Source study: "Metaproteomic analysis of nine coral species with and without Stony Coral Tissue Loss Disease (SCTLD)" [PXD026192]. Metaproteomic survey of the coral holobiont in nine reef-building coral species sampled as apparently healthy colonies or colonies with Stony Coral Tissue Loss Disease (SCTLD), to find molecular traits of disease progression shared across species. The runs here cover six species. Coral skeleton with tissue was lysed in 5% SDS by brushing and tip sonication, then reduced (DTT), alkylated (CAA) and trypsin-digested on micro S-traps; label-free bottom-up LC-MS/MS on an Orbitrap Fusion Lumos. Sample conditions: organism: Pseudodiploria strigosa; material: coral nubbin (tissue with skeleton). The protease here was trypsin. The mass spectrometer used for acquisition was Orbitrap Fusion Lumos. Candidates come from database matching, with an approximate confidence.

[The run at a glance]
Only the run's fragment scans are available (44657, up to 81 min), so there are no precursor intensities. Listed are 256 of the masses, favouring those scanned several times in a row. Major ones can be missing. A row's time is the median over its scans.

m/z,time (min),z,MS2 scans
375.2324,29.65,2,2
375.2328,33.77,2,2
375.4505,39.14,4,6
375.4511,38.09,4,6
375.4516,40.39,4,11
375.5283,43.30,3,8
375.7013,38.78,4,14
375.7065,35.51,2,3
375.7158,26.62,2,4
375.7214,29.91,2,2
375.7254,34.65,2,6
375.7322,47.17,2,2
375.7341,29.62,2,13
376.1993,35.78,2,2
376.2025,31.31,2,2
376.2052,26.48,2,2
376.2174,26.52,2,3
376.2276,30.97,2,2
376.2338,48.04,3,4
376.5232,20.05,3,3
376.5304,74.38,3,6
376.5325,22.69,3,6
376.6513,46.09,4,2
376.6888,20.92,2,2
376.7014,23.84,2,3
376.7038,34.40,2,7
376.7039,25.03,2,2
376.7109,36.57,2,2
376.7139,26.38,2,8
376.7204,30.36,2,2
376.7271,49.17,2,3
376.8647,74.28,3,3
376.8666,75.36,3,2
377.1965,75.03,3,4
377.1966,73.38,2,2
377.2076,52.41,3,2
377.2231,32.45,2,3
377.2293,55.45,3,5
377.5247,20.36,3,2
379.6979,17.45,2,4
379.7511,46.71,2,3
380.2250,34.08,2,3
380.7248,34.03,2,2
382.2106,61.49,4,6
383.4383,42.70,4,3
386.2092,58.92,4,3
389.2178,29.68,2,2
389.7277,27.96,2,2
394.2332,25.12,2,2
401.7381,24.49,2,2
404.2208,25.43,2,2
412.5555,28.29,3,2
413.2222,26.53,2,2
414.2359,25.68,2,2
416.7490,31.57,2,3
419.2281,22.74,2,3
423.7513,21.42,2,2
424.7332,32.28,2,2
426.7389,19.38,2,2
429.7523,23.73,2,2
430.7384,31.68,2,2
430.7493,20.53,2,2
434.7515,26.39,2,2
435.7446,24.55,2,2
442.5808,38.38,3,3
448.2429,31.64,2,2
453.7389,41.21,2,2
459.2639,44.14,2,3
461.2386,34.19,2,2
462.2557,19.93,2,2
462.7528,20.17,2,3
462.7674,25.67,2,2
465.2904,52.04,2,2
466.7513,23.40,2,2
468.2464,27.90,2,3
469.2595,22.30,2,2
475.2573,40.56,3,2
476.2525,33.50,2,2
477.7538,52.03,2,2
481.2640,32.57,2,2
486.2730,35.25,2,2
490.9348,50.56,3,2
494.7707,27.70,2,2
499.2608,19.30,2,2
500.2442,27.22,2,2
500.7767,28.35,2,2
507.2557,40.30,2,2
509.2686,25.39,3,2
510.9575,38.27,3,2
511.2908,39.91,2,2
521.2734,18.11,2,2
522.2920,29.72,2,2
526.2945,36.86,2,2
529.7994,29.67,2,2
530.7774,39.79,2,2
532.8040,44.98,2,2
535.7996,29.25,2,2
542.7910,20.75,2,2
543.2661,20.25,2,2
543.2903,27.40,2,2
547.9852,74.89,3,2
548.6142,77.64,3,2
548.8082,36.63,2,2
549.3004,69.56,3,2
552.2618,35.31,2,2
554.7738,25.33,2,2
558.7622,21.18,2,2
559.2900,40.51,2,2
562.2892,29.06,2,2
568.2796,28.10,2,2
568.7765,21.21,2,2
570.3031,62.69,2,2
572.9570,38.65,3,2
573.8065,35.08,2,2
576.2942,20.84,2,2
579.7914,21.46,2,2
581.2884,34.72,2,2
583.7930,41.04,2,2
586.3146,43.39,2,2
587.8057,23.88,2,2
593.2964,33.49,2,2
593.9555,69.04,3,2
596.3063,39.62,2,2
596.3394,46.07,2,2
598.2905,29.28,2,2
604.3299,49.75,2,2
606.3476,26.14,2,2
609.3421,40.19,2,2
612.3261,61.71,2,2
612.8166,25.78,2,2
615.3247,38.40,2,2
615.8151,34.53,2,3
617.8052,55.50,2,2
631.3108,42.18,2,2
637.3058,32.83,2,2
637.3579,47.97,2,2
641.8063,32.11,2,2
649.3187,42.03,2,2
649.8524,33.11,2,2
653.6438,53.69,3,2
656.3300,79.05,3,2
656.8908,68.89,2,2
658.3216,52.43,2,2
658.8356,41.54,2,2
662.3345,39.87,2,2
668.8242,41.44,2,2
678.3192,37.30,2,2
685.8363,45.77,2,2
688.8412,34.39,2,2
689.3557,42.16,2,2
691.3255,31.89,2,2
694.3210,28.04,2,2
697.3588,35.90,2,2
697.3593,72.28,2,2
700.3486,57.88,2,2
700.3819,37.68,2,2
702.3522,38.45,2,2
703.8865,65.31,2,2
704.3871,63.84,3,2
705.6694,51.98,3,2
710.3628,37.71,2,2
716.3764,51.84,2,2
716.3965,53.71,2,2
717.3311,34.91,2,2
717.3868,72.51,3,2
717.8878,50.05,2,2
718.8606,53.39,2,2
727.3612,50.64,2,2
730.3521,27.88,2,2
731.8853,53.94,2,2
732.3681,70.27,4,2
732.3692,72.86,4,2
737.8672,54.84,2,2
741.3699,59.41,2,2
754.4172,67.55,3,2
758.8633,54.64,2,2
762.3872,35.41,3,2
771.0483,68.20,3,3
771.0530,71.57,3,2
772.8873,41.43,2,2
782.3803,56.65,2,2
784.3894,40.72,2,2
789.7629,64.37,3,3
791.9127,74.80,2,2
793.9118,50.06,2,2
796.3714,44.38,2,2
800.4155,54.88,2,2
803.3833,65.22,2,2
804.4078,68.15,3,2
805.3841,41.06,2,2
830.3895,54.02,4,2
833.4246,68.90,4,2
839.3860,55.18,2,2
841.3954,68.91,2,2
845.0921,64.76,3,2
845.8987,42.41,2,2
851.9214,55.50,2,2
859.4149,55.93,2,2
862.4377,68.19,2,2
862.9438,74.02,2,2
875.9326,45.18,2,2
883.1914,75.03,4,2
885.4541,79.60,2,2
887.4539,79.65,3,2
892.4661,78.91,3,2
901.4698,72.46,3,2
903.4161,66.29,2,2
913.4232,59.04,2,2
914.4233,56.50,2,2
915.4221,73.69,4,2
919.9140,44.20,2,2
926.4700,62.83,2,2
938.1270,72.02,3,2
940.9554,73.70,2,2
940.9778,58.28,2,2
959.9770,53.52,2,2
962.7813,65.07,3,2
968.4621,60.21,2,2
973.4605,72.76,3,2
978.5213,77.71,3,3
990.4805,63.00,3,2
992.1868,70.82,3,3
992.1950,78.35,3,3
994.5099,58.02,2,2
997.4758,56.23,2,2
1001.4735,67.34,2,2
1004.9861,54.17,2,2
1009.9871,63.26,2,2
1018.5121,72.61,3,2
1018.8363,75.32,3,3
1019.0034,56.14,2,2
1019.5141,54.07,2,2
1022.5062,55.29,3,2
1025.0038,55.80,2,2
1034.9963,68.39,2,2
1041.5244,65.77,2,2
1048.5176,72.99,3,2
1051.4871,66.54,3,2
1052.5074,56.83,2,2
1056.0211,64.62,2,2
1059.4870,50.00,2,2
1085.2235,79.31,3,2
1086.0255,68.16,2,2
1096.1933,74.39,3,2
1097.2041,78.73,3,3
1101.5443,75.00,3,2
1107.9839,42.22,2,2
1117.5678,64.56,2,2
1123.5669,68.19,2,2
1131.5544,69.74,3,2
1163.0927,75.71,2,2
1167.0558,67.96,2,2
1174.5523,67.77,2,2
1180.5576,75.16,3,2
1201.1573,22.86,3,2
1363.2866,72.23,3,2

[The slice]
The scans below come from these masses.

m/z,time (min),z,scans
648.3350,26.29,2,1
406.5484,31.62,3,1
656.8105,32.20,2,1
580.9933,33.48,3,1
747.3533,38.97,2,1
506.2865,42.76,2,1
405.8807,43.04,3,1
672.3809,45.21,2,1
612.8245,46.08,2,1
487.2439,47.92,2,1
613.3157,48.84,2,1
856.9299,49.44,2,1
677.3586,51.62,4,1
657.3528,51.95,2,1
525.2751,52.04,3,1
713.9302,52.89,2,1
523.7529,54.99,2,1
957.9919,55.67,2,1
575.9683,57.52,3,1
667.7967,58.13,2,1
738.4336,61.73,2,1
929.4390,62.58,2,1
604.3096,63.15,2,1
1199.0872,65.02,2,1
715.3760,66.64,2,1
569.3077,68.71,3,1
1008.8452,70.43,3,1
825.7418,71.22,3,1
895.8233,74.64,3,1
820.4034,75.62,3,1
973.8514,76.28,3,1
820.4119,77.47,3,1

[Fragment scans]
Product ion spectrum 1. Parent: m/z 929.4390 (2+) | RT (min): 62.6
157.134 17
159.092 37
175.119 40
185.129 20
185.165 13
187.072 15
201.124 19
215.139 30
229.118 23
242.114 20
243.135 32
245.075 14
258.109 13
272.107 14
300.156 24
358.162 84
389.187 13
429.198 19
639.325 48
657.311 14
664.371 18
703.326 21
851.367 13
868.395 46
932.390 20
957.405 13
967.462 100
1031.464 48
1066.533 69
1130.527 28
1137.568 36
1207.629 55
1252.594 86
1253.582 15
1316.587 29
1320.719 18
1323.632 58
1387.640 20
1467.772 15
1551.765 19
Candidate: LEDLADAVVNDFAYM(+15.99)R (99%)
Peak identities:
175.119 y1
703.326 y5
932.390 y7
1031.464 y8
1130.527 y9
1316.587 y11
1387.640 y12
243.135 b2
358.162 b3
657.311 b6
639.325 y5-CH4SO
868.395 y7-CH4SO
967.462 y8-CH4SO
1066.533 y9-CH4SO
1137.568 y10-CH4SO
1252.594 y11-CH4SO
1323.632 y12-CH4SO
215.139 a2
258.109 ADA internal
300.156 DLA internal
429.198 EDLA internal

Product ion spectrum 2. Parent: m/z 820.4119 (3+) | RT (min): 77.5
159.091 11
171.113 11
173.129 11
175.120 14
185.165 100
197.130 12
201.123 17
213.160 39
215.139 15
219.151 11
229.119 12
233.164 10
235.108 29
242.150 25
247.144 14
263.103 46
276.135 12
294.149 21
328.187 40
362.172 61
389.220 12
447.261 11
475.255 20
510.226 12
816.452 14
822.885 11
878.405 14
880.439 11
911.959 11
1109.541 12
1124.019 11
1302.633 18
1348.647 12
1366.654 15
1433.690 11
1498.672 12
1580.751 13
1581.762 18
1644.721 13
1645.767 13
Candidate: LVDFVIQFMEEIDKEISEM(+15.99)K (90%)
Peak identities:
294.149 y2
510.226 y4
880.439 y7
1366.654 y11
1644.721 y13
822.885 y13++
1124.019 y18++
213.160 b2
328.187 b3
475.255 b4
816.452 y7-CH4SO
1348.647 y11-H2O
1433.690 y12-CH4SO
1580.751 y13-CH4SO
878.405 y14-NH3++
185.165 a2
447.261 a4
173.129 IS-CO internal
201.123 IS internal
219.151 FV-CO internal
229.119 ID internal
235.108 DF-CO internal
242.150 IQ internal
247.144 FV internal
263.103 DF internal
276.135 QF internal
362.172 VDF internal
389.220 IQF internal
1581.762 y13-CH4SO iso1

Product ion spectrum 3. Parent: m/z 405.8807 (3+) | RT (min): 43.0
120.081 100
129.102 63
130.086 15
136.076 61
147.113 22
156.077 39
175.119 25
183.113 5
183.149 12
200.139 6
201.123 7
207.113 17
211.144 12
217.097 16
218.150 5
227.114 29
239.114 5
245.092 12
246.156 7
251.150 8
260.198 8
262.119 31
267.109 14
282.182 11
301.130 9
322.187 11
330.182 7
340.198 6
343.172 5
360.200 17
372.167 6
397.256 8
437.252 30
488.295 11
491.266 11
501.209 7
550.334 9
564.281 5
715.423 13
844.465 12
Candidate: AYHEVQKNAR (99%)
Peak identities:
175.119 y1
246.156 y2
360.200 y3
488.295 y4
715.423 y6
844.465 y7
491.266 y8++
372.167 b3
501.209 b4
343.172 y3-NH3
564.281 y9-NH3++
217.097 b2-H2O
207.113 a2
136.076 imm(Y)

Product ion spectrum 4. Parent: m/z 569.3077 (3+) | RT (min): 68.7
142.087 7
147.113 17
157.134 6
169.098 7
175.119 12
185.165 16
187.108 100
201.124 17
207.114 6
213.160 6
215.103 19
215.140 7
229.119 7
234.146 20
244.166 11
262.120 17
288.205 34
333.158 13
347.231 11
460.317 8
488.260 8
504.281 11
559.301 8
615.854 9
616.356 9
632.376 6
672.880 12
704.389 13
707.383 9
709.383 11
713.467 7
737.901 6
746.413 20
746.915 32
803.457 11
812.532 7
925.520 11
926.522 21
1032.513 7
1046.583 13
Candidate: DVFNALDKVEDILSK (99%)
Peak identities:
147.113 y1
234.146 y2
347.231 y3
460.317 y4
704.389 y6
803.457 y7
1046.583 y9
615.854 y11++
672.880 y12++
746.413 y13++
215.103 b2
737.901 y13-NH3++
187.108 a2
201.124 LS internal
229.119 LD internal
262.120 FN internal
333.158 FNA internal
616.356 y11++ iso1
746.915 y13++ iso1

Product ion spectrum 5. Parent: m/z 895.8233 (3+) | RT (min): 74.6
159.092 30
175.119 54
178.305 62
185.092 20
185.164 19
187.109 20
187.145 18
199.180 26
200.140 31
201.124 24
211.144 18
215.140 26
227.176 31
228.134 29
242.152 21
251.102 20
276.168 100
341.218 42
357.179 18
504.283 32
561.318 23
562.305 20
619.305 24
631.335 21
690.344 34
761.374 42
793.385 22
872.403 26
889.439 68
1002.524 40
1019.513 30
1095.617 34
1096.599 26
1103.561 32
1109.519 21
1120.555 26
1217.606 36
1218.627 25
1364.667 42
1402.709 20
Candidate: LINIEGVGVAELLFNTIQAADIDTR (99%)
Peak identities:
175.119 y1
276.168 y2
504.283 y4
619.305 y5
690.344 y6
761.374 y7
889.439 y8
1002.524 y9
1103.561 y10
1217.606 y11
1364.667 y12
227.176 b2
341.218 b3
1095.617 b11
872.403 y8-NH3
199.180 a2
187.145 TI-CO internal
200.140 IN-CO internal
215.140 TI internal
228.134 IN internal
242.152 IQ internal
357.179 NIE internal

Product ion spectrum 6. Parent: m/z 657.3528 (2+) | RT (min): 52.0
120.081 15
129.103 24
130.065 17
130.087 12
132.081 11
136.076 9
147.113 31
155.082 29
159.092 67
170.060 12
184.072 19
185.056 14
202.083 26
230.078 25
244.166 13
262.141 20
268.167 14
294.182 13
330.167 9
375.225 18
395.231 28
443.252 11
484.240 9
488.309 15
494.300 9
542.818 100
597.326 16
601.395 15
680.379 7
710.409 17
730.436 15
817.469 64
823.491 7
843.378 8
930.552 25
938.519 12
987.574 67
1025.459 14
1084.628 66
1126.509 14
Candidate: NDPGLSELLLDK (99%)
Peak identities:
147.113 y1
262.141 y2
375.225 y3
488.309 y4
601.395 y5
730.436 y6
817.469 y7
930.552 y8
987.574 y9
1084.628 y10
542.818 y10++
230.078 b2
129.103 y1-H2O
130.087 y1-NH3
202.083 a2
155.082 PG internal
268.167 PGL internal
330.167 LSE internal
443.252 LSEL internal
484.240 PGLSE internal
597.326 PGLSEL internal

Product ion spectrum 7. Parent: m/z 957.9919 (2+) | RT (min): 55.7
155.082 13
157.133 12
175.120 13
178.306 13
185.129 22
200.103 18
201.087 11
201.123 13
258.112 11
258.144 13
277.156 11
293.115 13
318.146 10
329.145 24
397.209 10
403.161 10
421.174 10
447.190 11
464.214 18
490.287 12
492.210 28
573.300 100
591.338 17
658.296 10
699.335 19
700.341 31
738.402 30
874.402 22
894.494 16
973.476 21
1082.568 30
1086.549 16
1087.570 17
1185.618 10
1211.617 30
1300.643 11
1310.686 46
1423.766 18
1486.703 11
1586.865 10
Candidate: AGAEYIVESTGVFTTIEK (99%)
Peak identities:
490.287 y4
591.338 y5
738.402 y6
894.494 y8
1082.568 y10
1211.617 y11
1310.686 y12
1423.766 y13
200.103 b3
329.145 b4
492.210 b5
258.144 y2-H2O
464.214 a5
421.174 GAEY internal

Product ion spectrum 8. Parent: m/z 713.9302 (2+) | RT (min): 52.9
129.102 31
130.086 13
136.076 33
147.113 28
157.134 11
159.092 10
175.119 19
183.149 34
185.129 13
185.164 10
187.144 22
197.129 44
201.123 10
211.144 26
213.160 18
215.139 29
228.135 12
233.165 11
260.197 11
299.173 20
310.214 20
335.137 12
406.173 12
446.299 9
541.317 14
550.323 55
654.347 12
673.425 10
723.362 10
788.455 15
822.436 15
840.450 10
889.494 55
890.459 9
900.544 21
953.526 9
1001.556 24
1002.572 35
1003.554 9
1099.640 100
Candidate: LTLPLTDQVSVIK (99%)
Peak identities:
147.113 y1
260.197 y2
446.299 y4
673.425 y6
788.455 y7
889.494 y8
1002.572 y9
1099.640 y10
550.323 y10++
215.139 b2
129.102 y1-H2O
130.086 y1-NH3
541.317 y10-H2O++
197.129 b2-H2O
310.214 b3-H2O
187.144 a2
183.149 LP-CO internal
185.164 VI-CO internal
211.144 LP internal
213.160 VI internal
228.135 QV internal
654.347 PLTDQV internal

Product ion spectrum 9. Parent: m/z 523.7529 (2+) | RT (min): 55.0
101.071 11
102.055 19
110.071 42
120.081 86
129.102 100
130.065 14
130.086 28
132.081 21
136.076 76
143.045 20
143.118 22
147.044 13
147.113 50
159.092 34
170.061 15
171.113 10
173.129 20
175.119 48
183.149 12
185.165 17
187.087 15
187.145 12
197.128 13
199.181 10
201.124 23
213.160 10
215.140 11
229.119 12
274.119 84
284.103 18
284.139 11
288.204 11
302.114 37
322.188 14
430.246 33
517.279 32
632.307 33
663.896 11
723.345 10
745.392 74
Candidate: DWLDSPWK (99%)
Peak identities:
147.113 y1
430.246 y3
517.279 y4
632.307 y5
745.392 y6
302.114 b2
129.102 y1-H2O
130.086 y1-NH3
284.103 b2-H2O
274.119 a2
159.092 imm(W)

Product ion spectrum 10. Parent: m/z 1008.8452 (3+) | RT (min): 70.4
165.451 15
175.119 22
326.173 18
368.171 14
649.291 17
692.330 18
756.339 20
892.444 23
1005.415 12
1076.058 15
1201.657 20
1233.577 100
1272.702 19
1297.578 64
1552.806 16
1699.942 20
Candidate: ETLLQDFRVVAQGVGIPEDSIFTM(+15.99)ADR selected as M+1 (55%)
Peak identities:
175.119 y1
756.339 y6
1297.578 y11
649.291 y11++
1201.657 b10
1272.702 b11
1233.577 y11-CH4SO
326.173 b3-H2O

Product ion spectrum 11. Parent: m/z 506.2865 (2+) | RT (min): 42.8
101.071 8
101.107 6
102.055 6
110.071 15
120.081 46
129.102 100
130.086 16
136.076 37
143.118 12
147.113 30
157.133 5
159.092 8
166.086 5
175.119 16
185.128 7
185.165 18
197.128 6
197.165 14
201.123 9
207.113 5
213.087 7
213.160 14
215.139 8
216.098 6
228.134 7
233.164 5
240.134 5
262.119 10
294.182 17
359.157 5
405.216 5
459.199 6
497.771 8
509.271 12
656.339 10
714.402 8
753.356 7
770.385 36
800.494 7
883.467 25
Candidate: KINFSQFK (99%)
Peak identities:
147.113 y1
294.182 y2
509.271 y4
656.339 y5
770.385 y6
883.467 y7
129.102 y1-H2O
130.086 y1-NH3
405.216 y3-NH3
753.356 y6-NH3
101.107 a1
497.771 precursor-NH3++
101.071 imm(Q)
120.081 imm(F)

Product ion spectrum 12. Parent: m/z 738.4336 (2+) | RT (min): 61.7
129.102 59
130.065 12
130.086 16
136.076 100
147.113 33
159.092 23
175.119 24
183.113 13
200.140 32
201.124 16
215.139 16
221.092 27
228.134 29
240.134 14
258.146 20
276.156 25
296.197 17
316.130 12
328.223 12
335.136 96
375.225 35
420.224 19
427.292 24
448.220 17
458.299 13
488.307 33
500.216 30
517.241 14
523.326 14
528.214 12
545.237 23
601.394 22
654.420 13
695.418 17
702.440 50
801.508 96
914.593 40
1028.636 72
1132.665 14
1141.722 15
Candidate: YGNLNIVTLLVEK (90%)
Peak identities:
147.113 y1
276.156 y2
375.225 y3
488.307 y4
601.394 y5
702.440 y6
801.508 y7
914.593 y8
1028.636 y9
1141.722 y10
221.092 b2
335.136 b3
448.220 b4
129.102 y1-H2O
130.086 y1-NH3
258.146 y2-H2O
545.237 b5-NH3
420.224 a4
183.113 VT-H2O internal
200.140 NL-CO internal
201.124 VT internal
215.139 TL internal
228.134 NL internal
328.223 TLL internal
427.292 IVTL internal
136.076 imm(Y)

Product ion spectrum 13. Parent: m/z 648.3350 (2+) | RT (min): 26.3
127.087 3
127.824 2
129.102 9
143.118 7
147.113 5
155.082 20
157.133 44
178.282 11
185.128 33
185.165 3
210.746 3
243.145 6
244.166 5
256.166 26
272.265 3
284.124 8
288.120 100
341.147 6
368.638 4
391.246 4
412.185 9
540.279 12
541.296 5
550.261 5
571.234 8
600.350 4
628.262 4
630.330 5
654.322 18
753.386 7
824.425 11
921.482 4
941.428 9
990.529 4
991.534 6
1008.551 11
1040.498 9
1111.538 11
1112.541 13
Candidate: AIAVNKAGPGEPGD (90%)
Peak identities:
288.120 y3
571.234 y6
628.262 y7
941.428 y10
1040.498 y11
1111.538 y12
185.128 b2
256.166 b3
1008.551 b11
990.529 b11-H2O
991.534 b11-NH3
157.133 a2
127.087 GP-CO internal
155.082 GP internal
243.145 NK internal
284.124 PGE internal
341.147 GPGE internal
1112.541 y12 iso1

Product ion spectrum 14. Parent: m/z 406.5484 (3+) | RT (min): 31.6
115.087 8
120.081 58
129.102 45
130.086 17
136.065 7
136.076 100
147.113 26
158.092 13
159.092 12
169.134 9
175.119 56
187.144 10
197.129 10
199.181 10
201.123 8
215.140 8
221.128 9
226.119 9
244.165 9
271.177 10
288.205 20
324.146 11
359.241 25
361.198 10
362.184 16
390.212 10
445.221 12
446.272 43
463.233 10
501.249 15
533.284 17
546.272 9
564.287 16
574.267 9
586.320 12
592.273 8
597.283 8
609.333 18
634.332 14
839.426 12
Candidate: QIHTEYSALR (99%)
Peak identities:
175.119 y1
288.205 y2
359.241 y3
446.272 y4
609.333 y5
839.426 y7
158.092 y1-NH3
271.177 y2-NH3
361.198 b3-H2O
362.184 b3-NH3
463.233 b4-NH3
592.273 b5-NH3
136.076 imm(Y)

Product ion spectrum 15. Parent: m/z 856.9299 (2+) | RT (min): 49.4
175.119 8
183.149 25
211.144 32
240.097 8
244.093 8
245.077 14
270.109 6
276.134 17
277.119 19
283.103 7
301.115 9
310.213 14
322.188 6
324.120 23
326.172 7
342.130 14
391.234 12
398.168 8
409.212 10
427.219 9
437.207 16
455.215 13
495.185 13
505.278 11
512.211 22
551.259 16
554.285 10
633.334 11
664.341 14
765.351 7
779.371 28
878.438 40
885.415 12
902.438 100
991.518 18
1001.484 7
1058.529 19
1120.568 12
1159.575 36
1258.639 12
Candidate: EDPLVTGVPGN(+0.98)QNPFK (95%)
Peak identities:
391.234 y3
505.278 y4
633.334 y5
902.438 y8
1058.529 y10
1159.575 y11
1258.639 y12
245.077 b2
342.130 b3
455.215 b4
554.285 b5
885.415 y8-NH3
324.120 b3-H2O
437.207 b4-H2O
427.219 a4
183.149 PL-CO internal
211.144 PL internal
244.093 N(+0.98)Q internal
270.109 PGN(+0.98) internal
301.115 GN(+0.98)Q internal
310.213 PLV internal
326.172 DPL internal
398.168 PGN(+0.98)Q internal
512.211 PGN(+0.98)QN internal

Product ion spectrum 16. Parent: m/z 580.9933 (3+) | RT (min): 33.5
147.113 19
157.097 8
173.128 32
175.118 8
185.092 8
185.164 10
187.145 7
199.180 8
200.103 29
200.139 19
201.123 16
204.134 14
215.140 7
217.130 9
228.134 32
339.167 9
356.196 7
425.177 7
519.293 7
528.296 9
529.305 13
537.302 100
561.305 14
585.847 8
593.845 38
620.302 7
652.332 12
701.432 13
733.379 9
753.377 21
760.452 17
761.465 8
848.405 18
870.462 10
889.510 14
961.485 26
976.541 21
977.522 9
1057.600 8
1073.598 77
Candidate: GAAQNIIPSSTGAAKAVGK (90%)
Peak identities:
147.113 y1
204.134 y2
701.432 y8
889.510 y10
976.541 y11
1073.598 y12
537.302 y12++
593.845 y13++
200.103 b3
528.296 y12-H2O++
425.177 b5-NH3
157.097 VG internal
185.092 PS internal
200.139 AK internal
228.134 NI internal
356.196 QNI internal

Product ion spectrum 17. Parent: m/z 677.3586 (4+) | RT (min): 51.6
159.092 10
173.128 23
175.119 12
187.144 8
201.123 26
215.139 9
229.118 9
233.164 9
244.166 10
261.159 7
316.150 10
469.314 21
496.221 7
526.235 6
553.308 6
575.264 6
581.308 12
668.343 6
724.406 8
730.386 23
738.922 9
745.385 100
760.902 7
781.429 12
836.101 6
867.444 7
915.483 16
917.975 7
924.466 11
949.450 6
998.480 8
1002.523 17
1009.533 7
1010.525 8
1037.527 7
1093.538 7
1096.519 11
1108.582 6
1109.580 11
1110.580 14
Candidate: SLDLDISKTNVNGGAIALGHPLGGSGSR (90%)
Peak identities:
175.119 y1
730.386 y8
867.444 y9
924.466 y10
1108.582 y12
760.902 y17++
917.975 y20++
836.101 y26+++
201.123 b2
316.150 b3
173.128 a2

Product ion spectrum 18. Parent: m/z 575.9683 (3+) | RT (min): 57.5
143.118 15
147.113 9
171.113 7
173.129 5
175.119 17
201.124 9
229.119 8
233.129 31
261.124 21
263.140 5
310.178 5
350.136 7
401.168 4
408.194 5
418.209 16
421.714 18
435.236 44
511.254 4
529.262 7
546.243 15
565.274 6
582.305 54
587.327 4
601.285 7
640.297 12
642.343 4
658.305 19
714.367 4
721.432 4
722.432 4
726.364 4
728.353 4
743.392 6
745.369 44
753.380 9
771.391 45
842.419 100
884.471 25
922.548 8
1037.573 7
Candidate: GLDDKELLPYFPYR (99%)
Peak identities:
175.119 y1
435.236 y3
582.305 y4
745.369 y5
842.419 y6
421.714 y6++
171.113 b2
401.168 b4
529.262 b5
658.305 b6
771.391 b7
884.471 b8
418.209 y3-NH3
565.274 y4-NH3
511.254 b5-H2O
640.297 b6-H2O
753.380 b7-H2O
143.118 a2
743.392 a7
201.124 LD-CO internal
229.119 LD internal
233.129 PY-CO internal
261.124 PY internal
408.194 PYF internal

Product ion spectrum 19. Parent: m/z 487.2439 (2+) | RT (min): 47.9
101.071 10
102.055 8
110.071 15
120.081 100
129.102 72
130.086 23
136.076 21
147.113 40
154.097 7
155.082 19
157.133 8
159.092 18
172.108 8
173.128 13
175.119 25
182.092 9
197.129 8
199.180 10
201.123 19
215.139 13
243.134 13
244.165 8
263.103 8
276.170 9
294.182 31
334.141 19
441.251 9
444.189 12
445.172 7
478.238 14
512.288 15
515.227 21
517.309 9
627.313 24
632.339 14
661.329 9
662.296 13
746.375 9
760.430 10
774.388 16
Candidate: QAFDAFFK (99%)
Peak identities:
147.113 y1
294.182 y2
441.251 y3
512.288 y4
627.313 y5
774.388 y6
129.102 y1-H2O
130.086 y1-NH3
276.170 y2-H2O
182.092 b2-H2O
444.189 b4-H2O
445.172 b4-NH3
515.227 b5-H2O
662.296 b6-H2O
101.071 a1
172.108 a2
478.238 precursor-H2O++
263.103 FD internal
334.141 AFD internal
120.081 imm(F)

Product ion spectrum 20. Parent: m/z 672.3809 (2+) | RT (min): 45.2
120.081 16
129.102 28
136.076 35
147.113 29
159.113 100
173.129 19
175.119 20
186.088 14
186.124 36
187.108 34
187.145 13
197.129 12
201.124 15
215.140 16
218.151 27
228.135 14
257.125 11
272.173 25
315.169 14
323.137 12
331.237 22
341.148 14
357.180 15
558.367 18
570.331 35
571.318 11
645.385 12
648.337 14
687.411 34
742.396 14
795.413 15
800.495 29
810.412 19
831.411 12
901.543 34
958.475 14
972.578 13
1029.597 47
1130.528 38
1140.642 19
Candidate: SVQGATLENILAK (99%)
Peak identities:
147.113 y1
218.151 y2
331.237 y3
558.367 y5
687.411 y6
800.495 y7
901.543 y8
972.578 y9
1029.597 y10
187.108 b2
315.169 b3
129.102 y1-H2O
201.124 y2-NH3
1140.642 y11-NH3
570.331 y11-H2O++
159.113 a2
186.088 QG internal
187.145 TL-CO internal
197.129 TL-H2O internal
215.140 TL internal
228.135 VQ internal
257.125 QGA internal
357.180 LEN internal

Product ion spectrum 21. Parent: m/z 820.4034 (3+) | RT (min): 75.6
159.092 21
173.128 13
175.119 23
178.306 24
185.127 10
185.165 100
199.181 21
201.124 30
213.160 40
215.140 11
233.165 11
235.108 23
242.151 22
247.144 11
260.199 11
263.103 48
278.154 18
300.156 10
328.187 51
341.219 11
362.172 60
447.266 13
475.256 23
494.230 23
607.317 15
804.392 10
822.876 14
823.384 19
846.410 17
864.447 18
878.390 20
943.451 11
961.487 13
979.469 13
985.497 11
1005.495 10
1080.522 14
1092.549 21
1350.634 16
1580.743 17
The same precursor as scan 2, but 2 min earlier. A modification may sit on another residue here, which would move the fragments between the two sites. Shared peaks include that scan's b2, b3, b4 and y13++.
Candidate: LVDFVIQFM(+15.99)EEIDKEISEMK (90%)
Peak identities:
278.154 y2
494.230 y4
607.317 y5
864.447 y7
979.469 y8
1092.549 y9
1350.634 y11
822.876 y13++
943.451 y15++
213.160 b2
328.187 b3
475.256 b4
1580.743 y13-CH4SO
878.390 y14-NH3++
185.165 a2
173.128 IS-CO internal
201.124 IS internal
235.108 DF-CO internal
242.151 IQ internal
247.144 FV internal
263.103 DF internal
341.219 VIQ internal
362.172 VDF internal
823.384 y13++ iso1

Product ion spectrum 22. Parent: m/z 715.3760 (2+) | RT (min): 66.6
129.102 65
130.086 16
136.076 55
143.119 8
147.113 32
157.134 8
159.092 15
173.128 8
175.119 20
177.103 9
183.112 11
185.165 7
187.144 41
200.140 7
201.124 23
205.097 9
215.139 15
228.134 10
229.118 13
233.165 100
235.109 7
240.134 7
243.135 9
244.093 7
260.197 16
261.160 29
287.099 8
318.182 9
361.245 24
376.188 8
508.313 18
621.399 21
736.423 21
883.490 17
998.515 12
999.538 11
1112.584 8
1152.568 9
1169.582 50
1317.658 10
Candidate: no peptide assigned

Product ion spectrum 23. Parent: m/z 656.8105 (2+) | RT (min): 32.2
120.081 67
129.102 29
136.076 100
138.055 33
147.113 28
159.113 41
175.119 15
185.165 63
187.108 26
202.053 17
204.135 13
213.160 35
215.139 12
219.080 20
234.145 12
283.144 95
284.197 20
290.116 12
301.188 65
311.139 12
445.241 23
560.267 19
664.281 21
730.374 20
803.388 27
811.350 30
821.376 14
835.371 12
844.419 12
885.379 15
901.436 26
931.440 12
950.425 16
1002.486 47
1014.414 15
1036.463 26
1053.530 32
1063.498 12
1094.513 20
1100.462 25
Candidate: FYTGNGLDGSPGK (99%)
Peak identities:
147.113 y1
204.135 y2
301.188 y3
445.241 y5
560.267 y6
730.374 y8
844.419 y9
901.436 y10
1002.486 y11
311.139 b2
129.102 y1-H2O
187.108 y2-NH3
283.144 a2
120.081 imm(F)
136.076 imm(Y)

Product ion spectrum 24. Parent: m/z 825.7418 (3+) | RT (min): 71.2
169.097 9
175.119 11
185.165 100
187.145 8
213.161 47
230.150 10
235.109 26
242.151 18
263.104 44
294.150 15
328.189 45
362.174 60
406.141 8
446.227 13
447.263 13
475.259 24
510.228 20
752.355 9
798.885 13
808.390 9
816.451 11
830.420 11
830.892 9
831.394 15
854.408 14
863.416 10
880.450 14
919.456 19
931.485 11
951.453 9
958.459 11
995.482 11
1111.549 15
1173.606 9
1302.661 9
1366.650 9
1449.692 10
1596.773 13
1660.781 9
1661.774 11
Relative to scan 2, the neutral mass is about 15.99 Da heavier. Recurring here: scan 2's b2, b3, b4, y2, y4, y7 and y11.
Candidate: LVDFVIQFM(+15.99)EEIDKEISEM(+15.99)K (99%)
Peak identities:
294.150 y2
510.228 y4
752.355 y6
880.450 y7
995.482 y8
1366.650 y11
951.453 y15++
213.161 b2
328.189 b3
475.259 b4
230.150 y2-CH4SO
446.227 y4-CH4SO
816.451 y7-CH4SO
863.416 y7-NH3
931.485 y8-CH4SO
1173.606 y10-CH4SO
1449.692 y12-CH4SO
919.456 y15-CH4SO++
185.165 a2
447.263 a4
235.109 DF-CO internal
242.151 IQ internal
263.104 DF internal
362.174 VDF internal

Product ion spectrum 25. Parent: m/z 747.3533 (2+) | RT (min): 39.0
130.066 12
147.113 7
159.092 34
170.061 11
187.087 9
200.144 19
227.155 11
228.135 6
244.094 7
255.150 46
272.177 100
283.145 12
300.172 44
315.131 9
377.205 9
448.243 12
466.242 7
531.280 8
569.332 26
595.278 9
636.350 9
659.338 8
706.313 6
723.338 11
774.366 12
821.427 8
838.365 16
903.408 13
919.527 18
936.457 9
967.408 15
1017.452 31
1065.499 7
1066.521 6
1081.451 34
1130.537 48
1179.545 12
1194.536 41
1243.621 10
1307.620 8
Candidate: WLLNEDQM(+15.99)ATEK (99%)
Peak identities:
147.113 y1
377.205 y3
448.243 y4
595.278 y5
723.338 y6
838.365 y7
967.408 y8
1081.451 y9
1194.536 y10
1307.620 y11
300.172 b2
531.280 y5-CH4SO
659.338 y6-CH4SO
706.313 y6-NH3
774.366 y7-CH4SO
903.408 y8-CH4SO
1017.452 y9-CH4SO
1130.537 y10-CH4SO
1243.621 y11-CH4SO
272.177 a2
228.135 LN internal
244.094 NE internal
159.092 imm(W)

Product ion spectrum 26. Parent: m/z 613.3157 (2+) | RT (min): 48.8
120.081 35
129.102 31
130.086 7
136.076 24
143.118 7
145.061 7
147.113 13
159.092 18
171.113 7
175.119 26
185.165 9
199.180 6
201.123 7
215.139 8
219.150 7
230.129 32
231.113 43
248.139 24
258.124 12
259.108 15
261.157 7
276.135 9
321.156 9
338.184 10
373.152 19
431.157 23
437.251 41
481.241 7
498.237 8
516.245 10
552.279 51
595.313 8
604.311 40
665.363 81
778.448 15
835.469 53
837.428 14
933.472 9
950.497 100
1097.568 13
Candidate: QFN(+0.98)GLIDVYR (99%)
Peak identities:
175.119 y1
338.184 y2
437.251 y3
552.279 y4
665.363 y5
778.448 y6
835.469 y7
950.497 y8
1097.568 y9
276.135 b2
321.156 y2-NH3
933.472 y8-NH3
258.124 b2-H2O
259.108 b2-NH3
373.152 b3-H2O
431.157 b4-NH3
248.139 a2
604.311 precursor-H2O++
143.118 GL-CO internal
171.113 GL internal
120.081 imm(F)
136.076 imm(Y)

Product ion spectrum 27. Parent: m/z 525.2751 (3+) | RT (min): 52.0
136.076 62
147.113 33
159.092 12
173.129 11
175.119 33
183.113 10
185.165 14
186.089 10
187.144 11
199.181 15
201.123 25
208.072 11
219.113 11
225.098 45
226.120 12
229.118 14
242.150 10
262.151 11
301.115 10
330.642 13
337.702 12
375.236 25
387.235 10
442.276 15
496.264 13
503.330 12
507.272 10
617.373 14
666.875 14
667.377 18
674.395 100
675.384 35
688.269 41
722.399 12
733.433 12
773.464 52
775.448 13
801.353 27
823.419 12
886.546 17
Candidate: SHGQDYLVGNKLSR (99%)
Peak identities:
175.119 y1
262.151 y2
375.236 y3
503.330 y4
617.373 y5
674.395 y6
337.702 y6++
773.464 y7
387.235 y7++
886.546 y8
496.264 y13+++
225.098 b2
688.269 b6
801.353 b7
173.129 LS-CO internal
183.113 LS-H2O internal
186.089 GQ internal
201.123 LS internal
301.115 GQD internal
136.076 imm(Y)

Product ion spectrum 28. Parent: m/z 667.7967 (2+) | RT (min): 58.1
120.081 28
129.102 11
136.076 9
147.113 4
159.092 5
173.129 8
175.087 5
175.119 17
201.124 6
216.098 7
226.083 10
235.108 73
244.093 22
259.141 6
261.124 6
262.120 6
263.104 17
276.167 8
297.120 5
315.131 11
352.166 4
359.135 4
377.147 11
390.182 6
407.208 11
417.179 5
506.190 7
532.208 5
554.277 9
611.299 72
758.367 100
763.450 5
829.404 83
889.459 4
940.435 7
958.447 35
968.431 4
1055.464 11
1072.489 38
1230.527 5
Candidate: DFNEAFGFMTR (99%)
Peak identities:
175.119 y1
276.167 y2
407.208 y3
554.277 y4
611.299 y5
758.367 y6
829.404 y7
958.447 y8
1072.489 y9
263.104 b2
377.147 b3
506.190 b4
259.141 y2-NH3
390.182 y3-NH3
940.435 y8-H2O
1055.464 y9-NH3
359.135 b3-H2O
235.108 a2
216.098 NE-CO internal
226.083 NE-H2O internal
244.093 NE internal
262.120 FN internal
297.120 NEA-H2O internal
315.131 NEA internal
352.166 FGF internal
120.081 imm(F)

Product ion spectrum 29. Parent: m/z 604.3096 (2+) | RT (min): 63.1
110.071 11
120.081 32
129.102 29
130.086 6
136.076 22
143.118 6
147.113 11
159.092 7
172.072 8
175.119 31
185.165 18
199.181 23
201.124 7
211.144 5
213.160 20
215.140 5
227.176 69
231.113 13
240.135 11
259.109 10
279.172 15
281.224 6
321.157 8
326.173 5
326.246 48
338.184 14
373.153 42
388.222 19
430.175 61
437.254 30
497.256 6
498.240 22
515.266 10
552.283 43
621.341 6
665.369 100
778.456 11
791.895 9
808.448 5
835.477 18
Relative to scan 26, the neutral mass is about 18.01 Da lighter. Recurring here: scan 26's y1, y2, y3, y4, y5, y6 and y7.
Candidate: (-17.03)-QFNGLIDVYR (99%)
Peak identities:
175.119 y1
338.184 y2
437.254 y3
552.283 y4
665.369 y5
778.456 y6
835.477 y7
259.109 b2
373.153 b3
430.175 b4
321.157 y2-NH3
231.113 a2
172.072 NG internal
199.181 LI-CO internal
227.176 LI internal
120.081 imm(F)
136.076 imm(Y)

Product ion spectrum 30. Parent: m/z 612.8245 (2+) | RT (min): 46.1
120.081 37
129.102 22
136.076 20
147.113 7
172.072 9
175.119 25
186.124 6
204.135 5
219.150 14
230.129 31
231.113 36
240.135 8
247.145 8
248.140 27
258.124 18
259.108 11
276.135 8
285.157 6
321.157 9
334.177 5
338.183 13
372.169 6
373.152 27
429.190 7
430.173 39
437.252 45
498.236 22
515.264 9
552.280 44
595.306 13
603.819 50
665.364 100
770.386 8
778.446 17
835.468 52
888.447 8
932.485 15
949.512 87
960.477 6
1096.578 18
Relative to scan 26, the neutral mass is about 0.98 Da lighter. Recurring here: scan 26's b2, y1, y2, y3, y4, y5, y6 and y7. Moved by the same mass: scan 26's y8 to 949.512, y9 to 1096.578.
Candidate: QFNGLIDVYR (99%)
Peak identities:
175.119 y1
338.183 y2
437.252 y3
552.280 y4
665.364 y5
778.446 y6
835.468 y7
949.512 y8
1096.578 y9
276.135 b2
321.157 y2-NH3
932.485 y8-NH3
258.124 b2-H2O
259.108 b2-NH3
372.169 b3-H2O
373.152 b3-NH3
429.190 b4-H2O
430.173 b4-NH3
770.386 b7-H2O
248.140 a2
603.819 precursor-H2O++
172.072 NG internal
285.157 NGL internal
120.081 imm(F)
136.076 imm(Y)

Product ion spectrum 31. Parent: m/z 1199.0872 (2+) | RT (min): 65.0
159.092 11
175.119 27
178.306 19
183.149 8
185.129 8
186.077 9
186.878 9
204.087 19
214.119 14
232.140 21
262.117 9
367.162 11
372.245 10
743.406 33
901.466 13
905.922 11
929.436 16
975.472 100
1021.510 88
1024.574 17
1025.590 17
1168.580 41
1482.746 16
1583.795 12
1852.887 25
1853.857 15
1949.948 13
Candidate: VNFSPPGDTNSLFPGTWYLER (90%)
Peak identities:
175.119 y1
1021.510 y8
1168.580 y9
1482.746 y12
1583.795 y13
1852.887 y16
1949.948 y17
975.472 y17++
214.119 b2
262.117 NF internal
367.162 PPGD internal
159.092 imm(W)

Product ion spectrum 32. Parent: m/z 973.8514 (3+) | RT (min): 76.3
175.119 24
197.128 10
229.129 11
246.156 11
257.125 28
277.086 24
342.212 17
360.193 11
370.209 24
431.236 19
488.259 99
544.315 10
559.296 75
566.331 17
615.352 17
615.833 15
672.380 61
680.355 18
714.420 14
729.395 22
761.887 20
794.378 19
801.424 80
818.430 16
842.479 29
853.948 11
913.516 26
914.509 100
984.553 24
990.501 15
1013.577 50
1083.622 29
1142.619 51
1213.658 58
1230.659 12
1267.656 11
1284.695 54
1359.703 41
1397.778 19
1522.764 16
Candidate: no confident match

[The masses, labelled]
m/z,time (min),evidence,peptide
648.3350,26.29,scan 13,AIAVNKAGPGEPGD
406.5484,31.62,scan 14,QIHTEYSALR
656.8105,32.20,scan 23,FYTGNGLDGSPGK
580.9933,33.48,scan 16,GAAQNIIPSSTGAAKAVGK
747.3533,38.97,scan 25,WLLNEDQM(+15.99)ATEK
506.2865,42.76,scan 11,KINFSQFK
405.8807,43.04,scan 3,AYHEVQKNAR
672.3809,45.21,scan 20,SVQGATLENILAK
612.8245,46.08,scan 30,QFNGLIDVYR
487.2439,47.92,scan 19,QAFDAFFK
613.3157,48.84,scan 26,QFN(+0.98)GLIDVYR
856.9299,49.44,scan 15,EDPLVTGVPGN(+0.98)QNPFK
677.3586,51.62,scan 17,SLDLDISKTNVNGGAIALGHPLGGSGSR
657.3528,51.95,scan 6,NDPGLSELLLDK
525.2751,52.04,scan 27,SHGQDYLVGNKLSR
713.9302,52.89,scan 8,LTLPLTDQVSVIK
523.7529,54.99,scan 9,DWLDSPWK
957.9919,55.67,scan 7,AGAEYIVESTGVFTTIEK
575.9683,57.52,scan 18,GLDDKELLPYFPYR
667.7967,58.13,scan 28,DFNEAFGFMTR
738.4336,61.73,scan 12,YGNLNIVTLLVEK
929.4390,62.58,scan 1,LEDLADAVVNDFAYM(+15.99)R
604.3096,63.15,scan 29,(-17.03)-QFNGLIDVYR
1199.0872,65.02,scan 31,VNFSPPGDTNSLFPGTWYLER
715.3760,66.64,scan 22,unassigned
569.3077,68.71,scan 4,DVFNALDKVEDILSK
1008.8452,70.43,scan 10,ETLLQDFRVVAQGVGIPEDSIFTM(+15.99)ADR selected as M+1 (uncertain)
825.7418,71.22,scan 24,LVDFVIQFM(+15.99)EEIDKEISEM(+15.99)K
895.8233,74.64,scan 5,LINIEGVGVAELLFNTIQAADIDTR
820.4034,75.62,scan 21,LVDFVIQFM(+15.99)EEIDKEISEMK
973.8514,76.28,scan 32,unassigned
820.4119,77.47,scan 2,LVDFVIQFMEEIDKEISEM(+15.99)K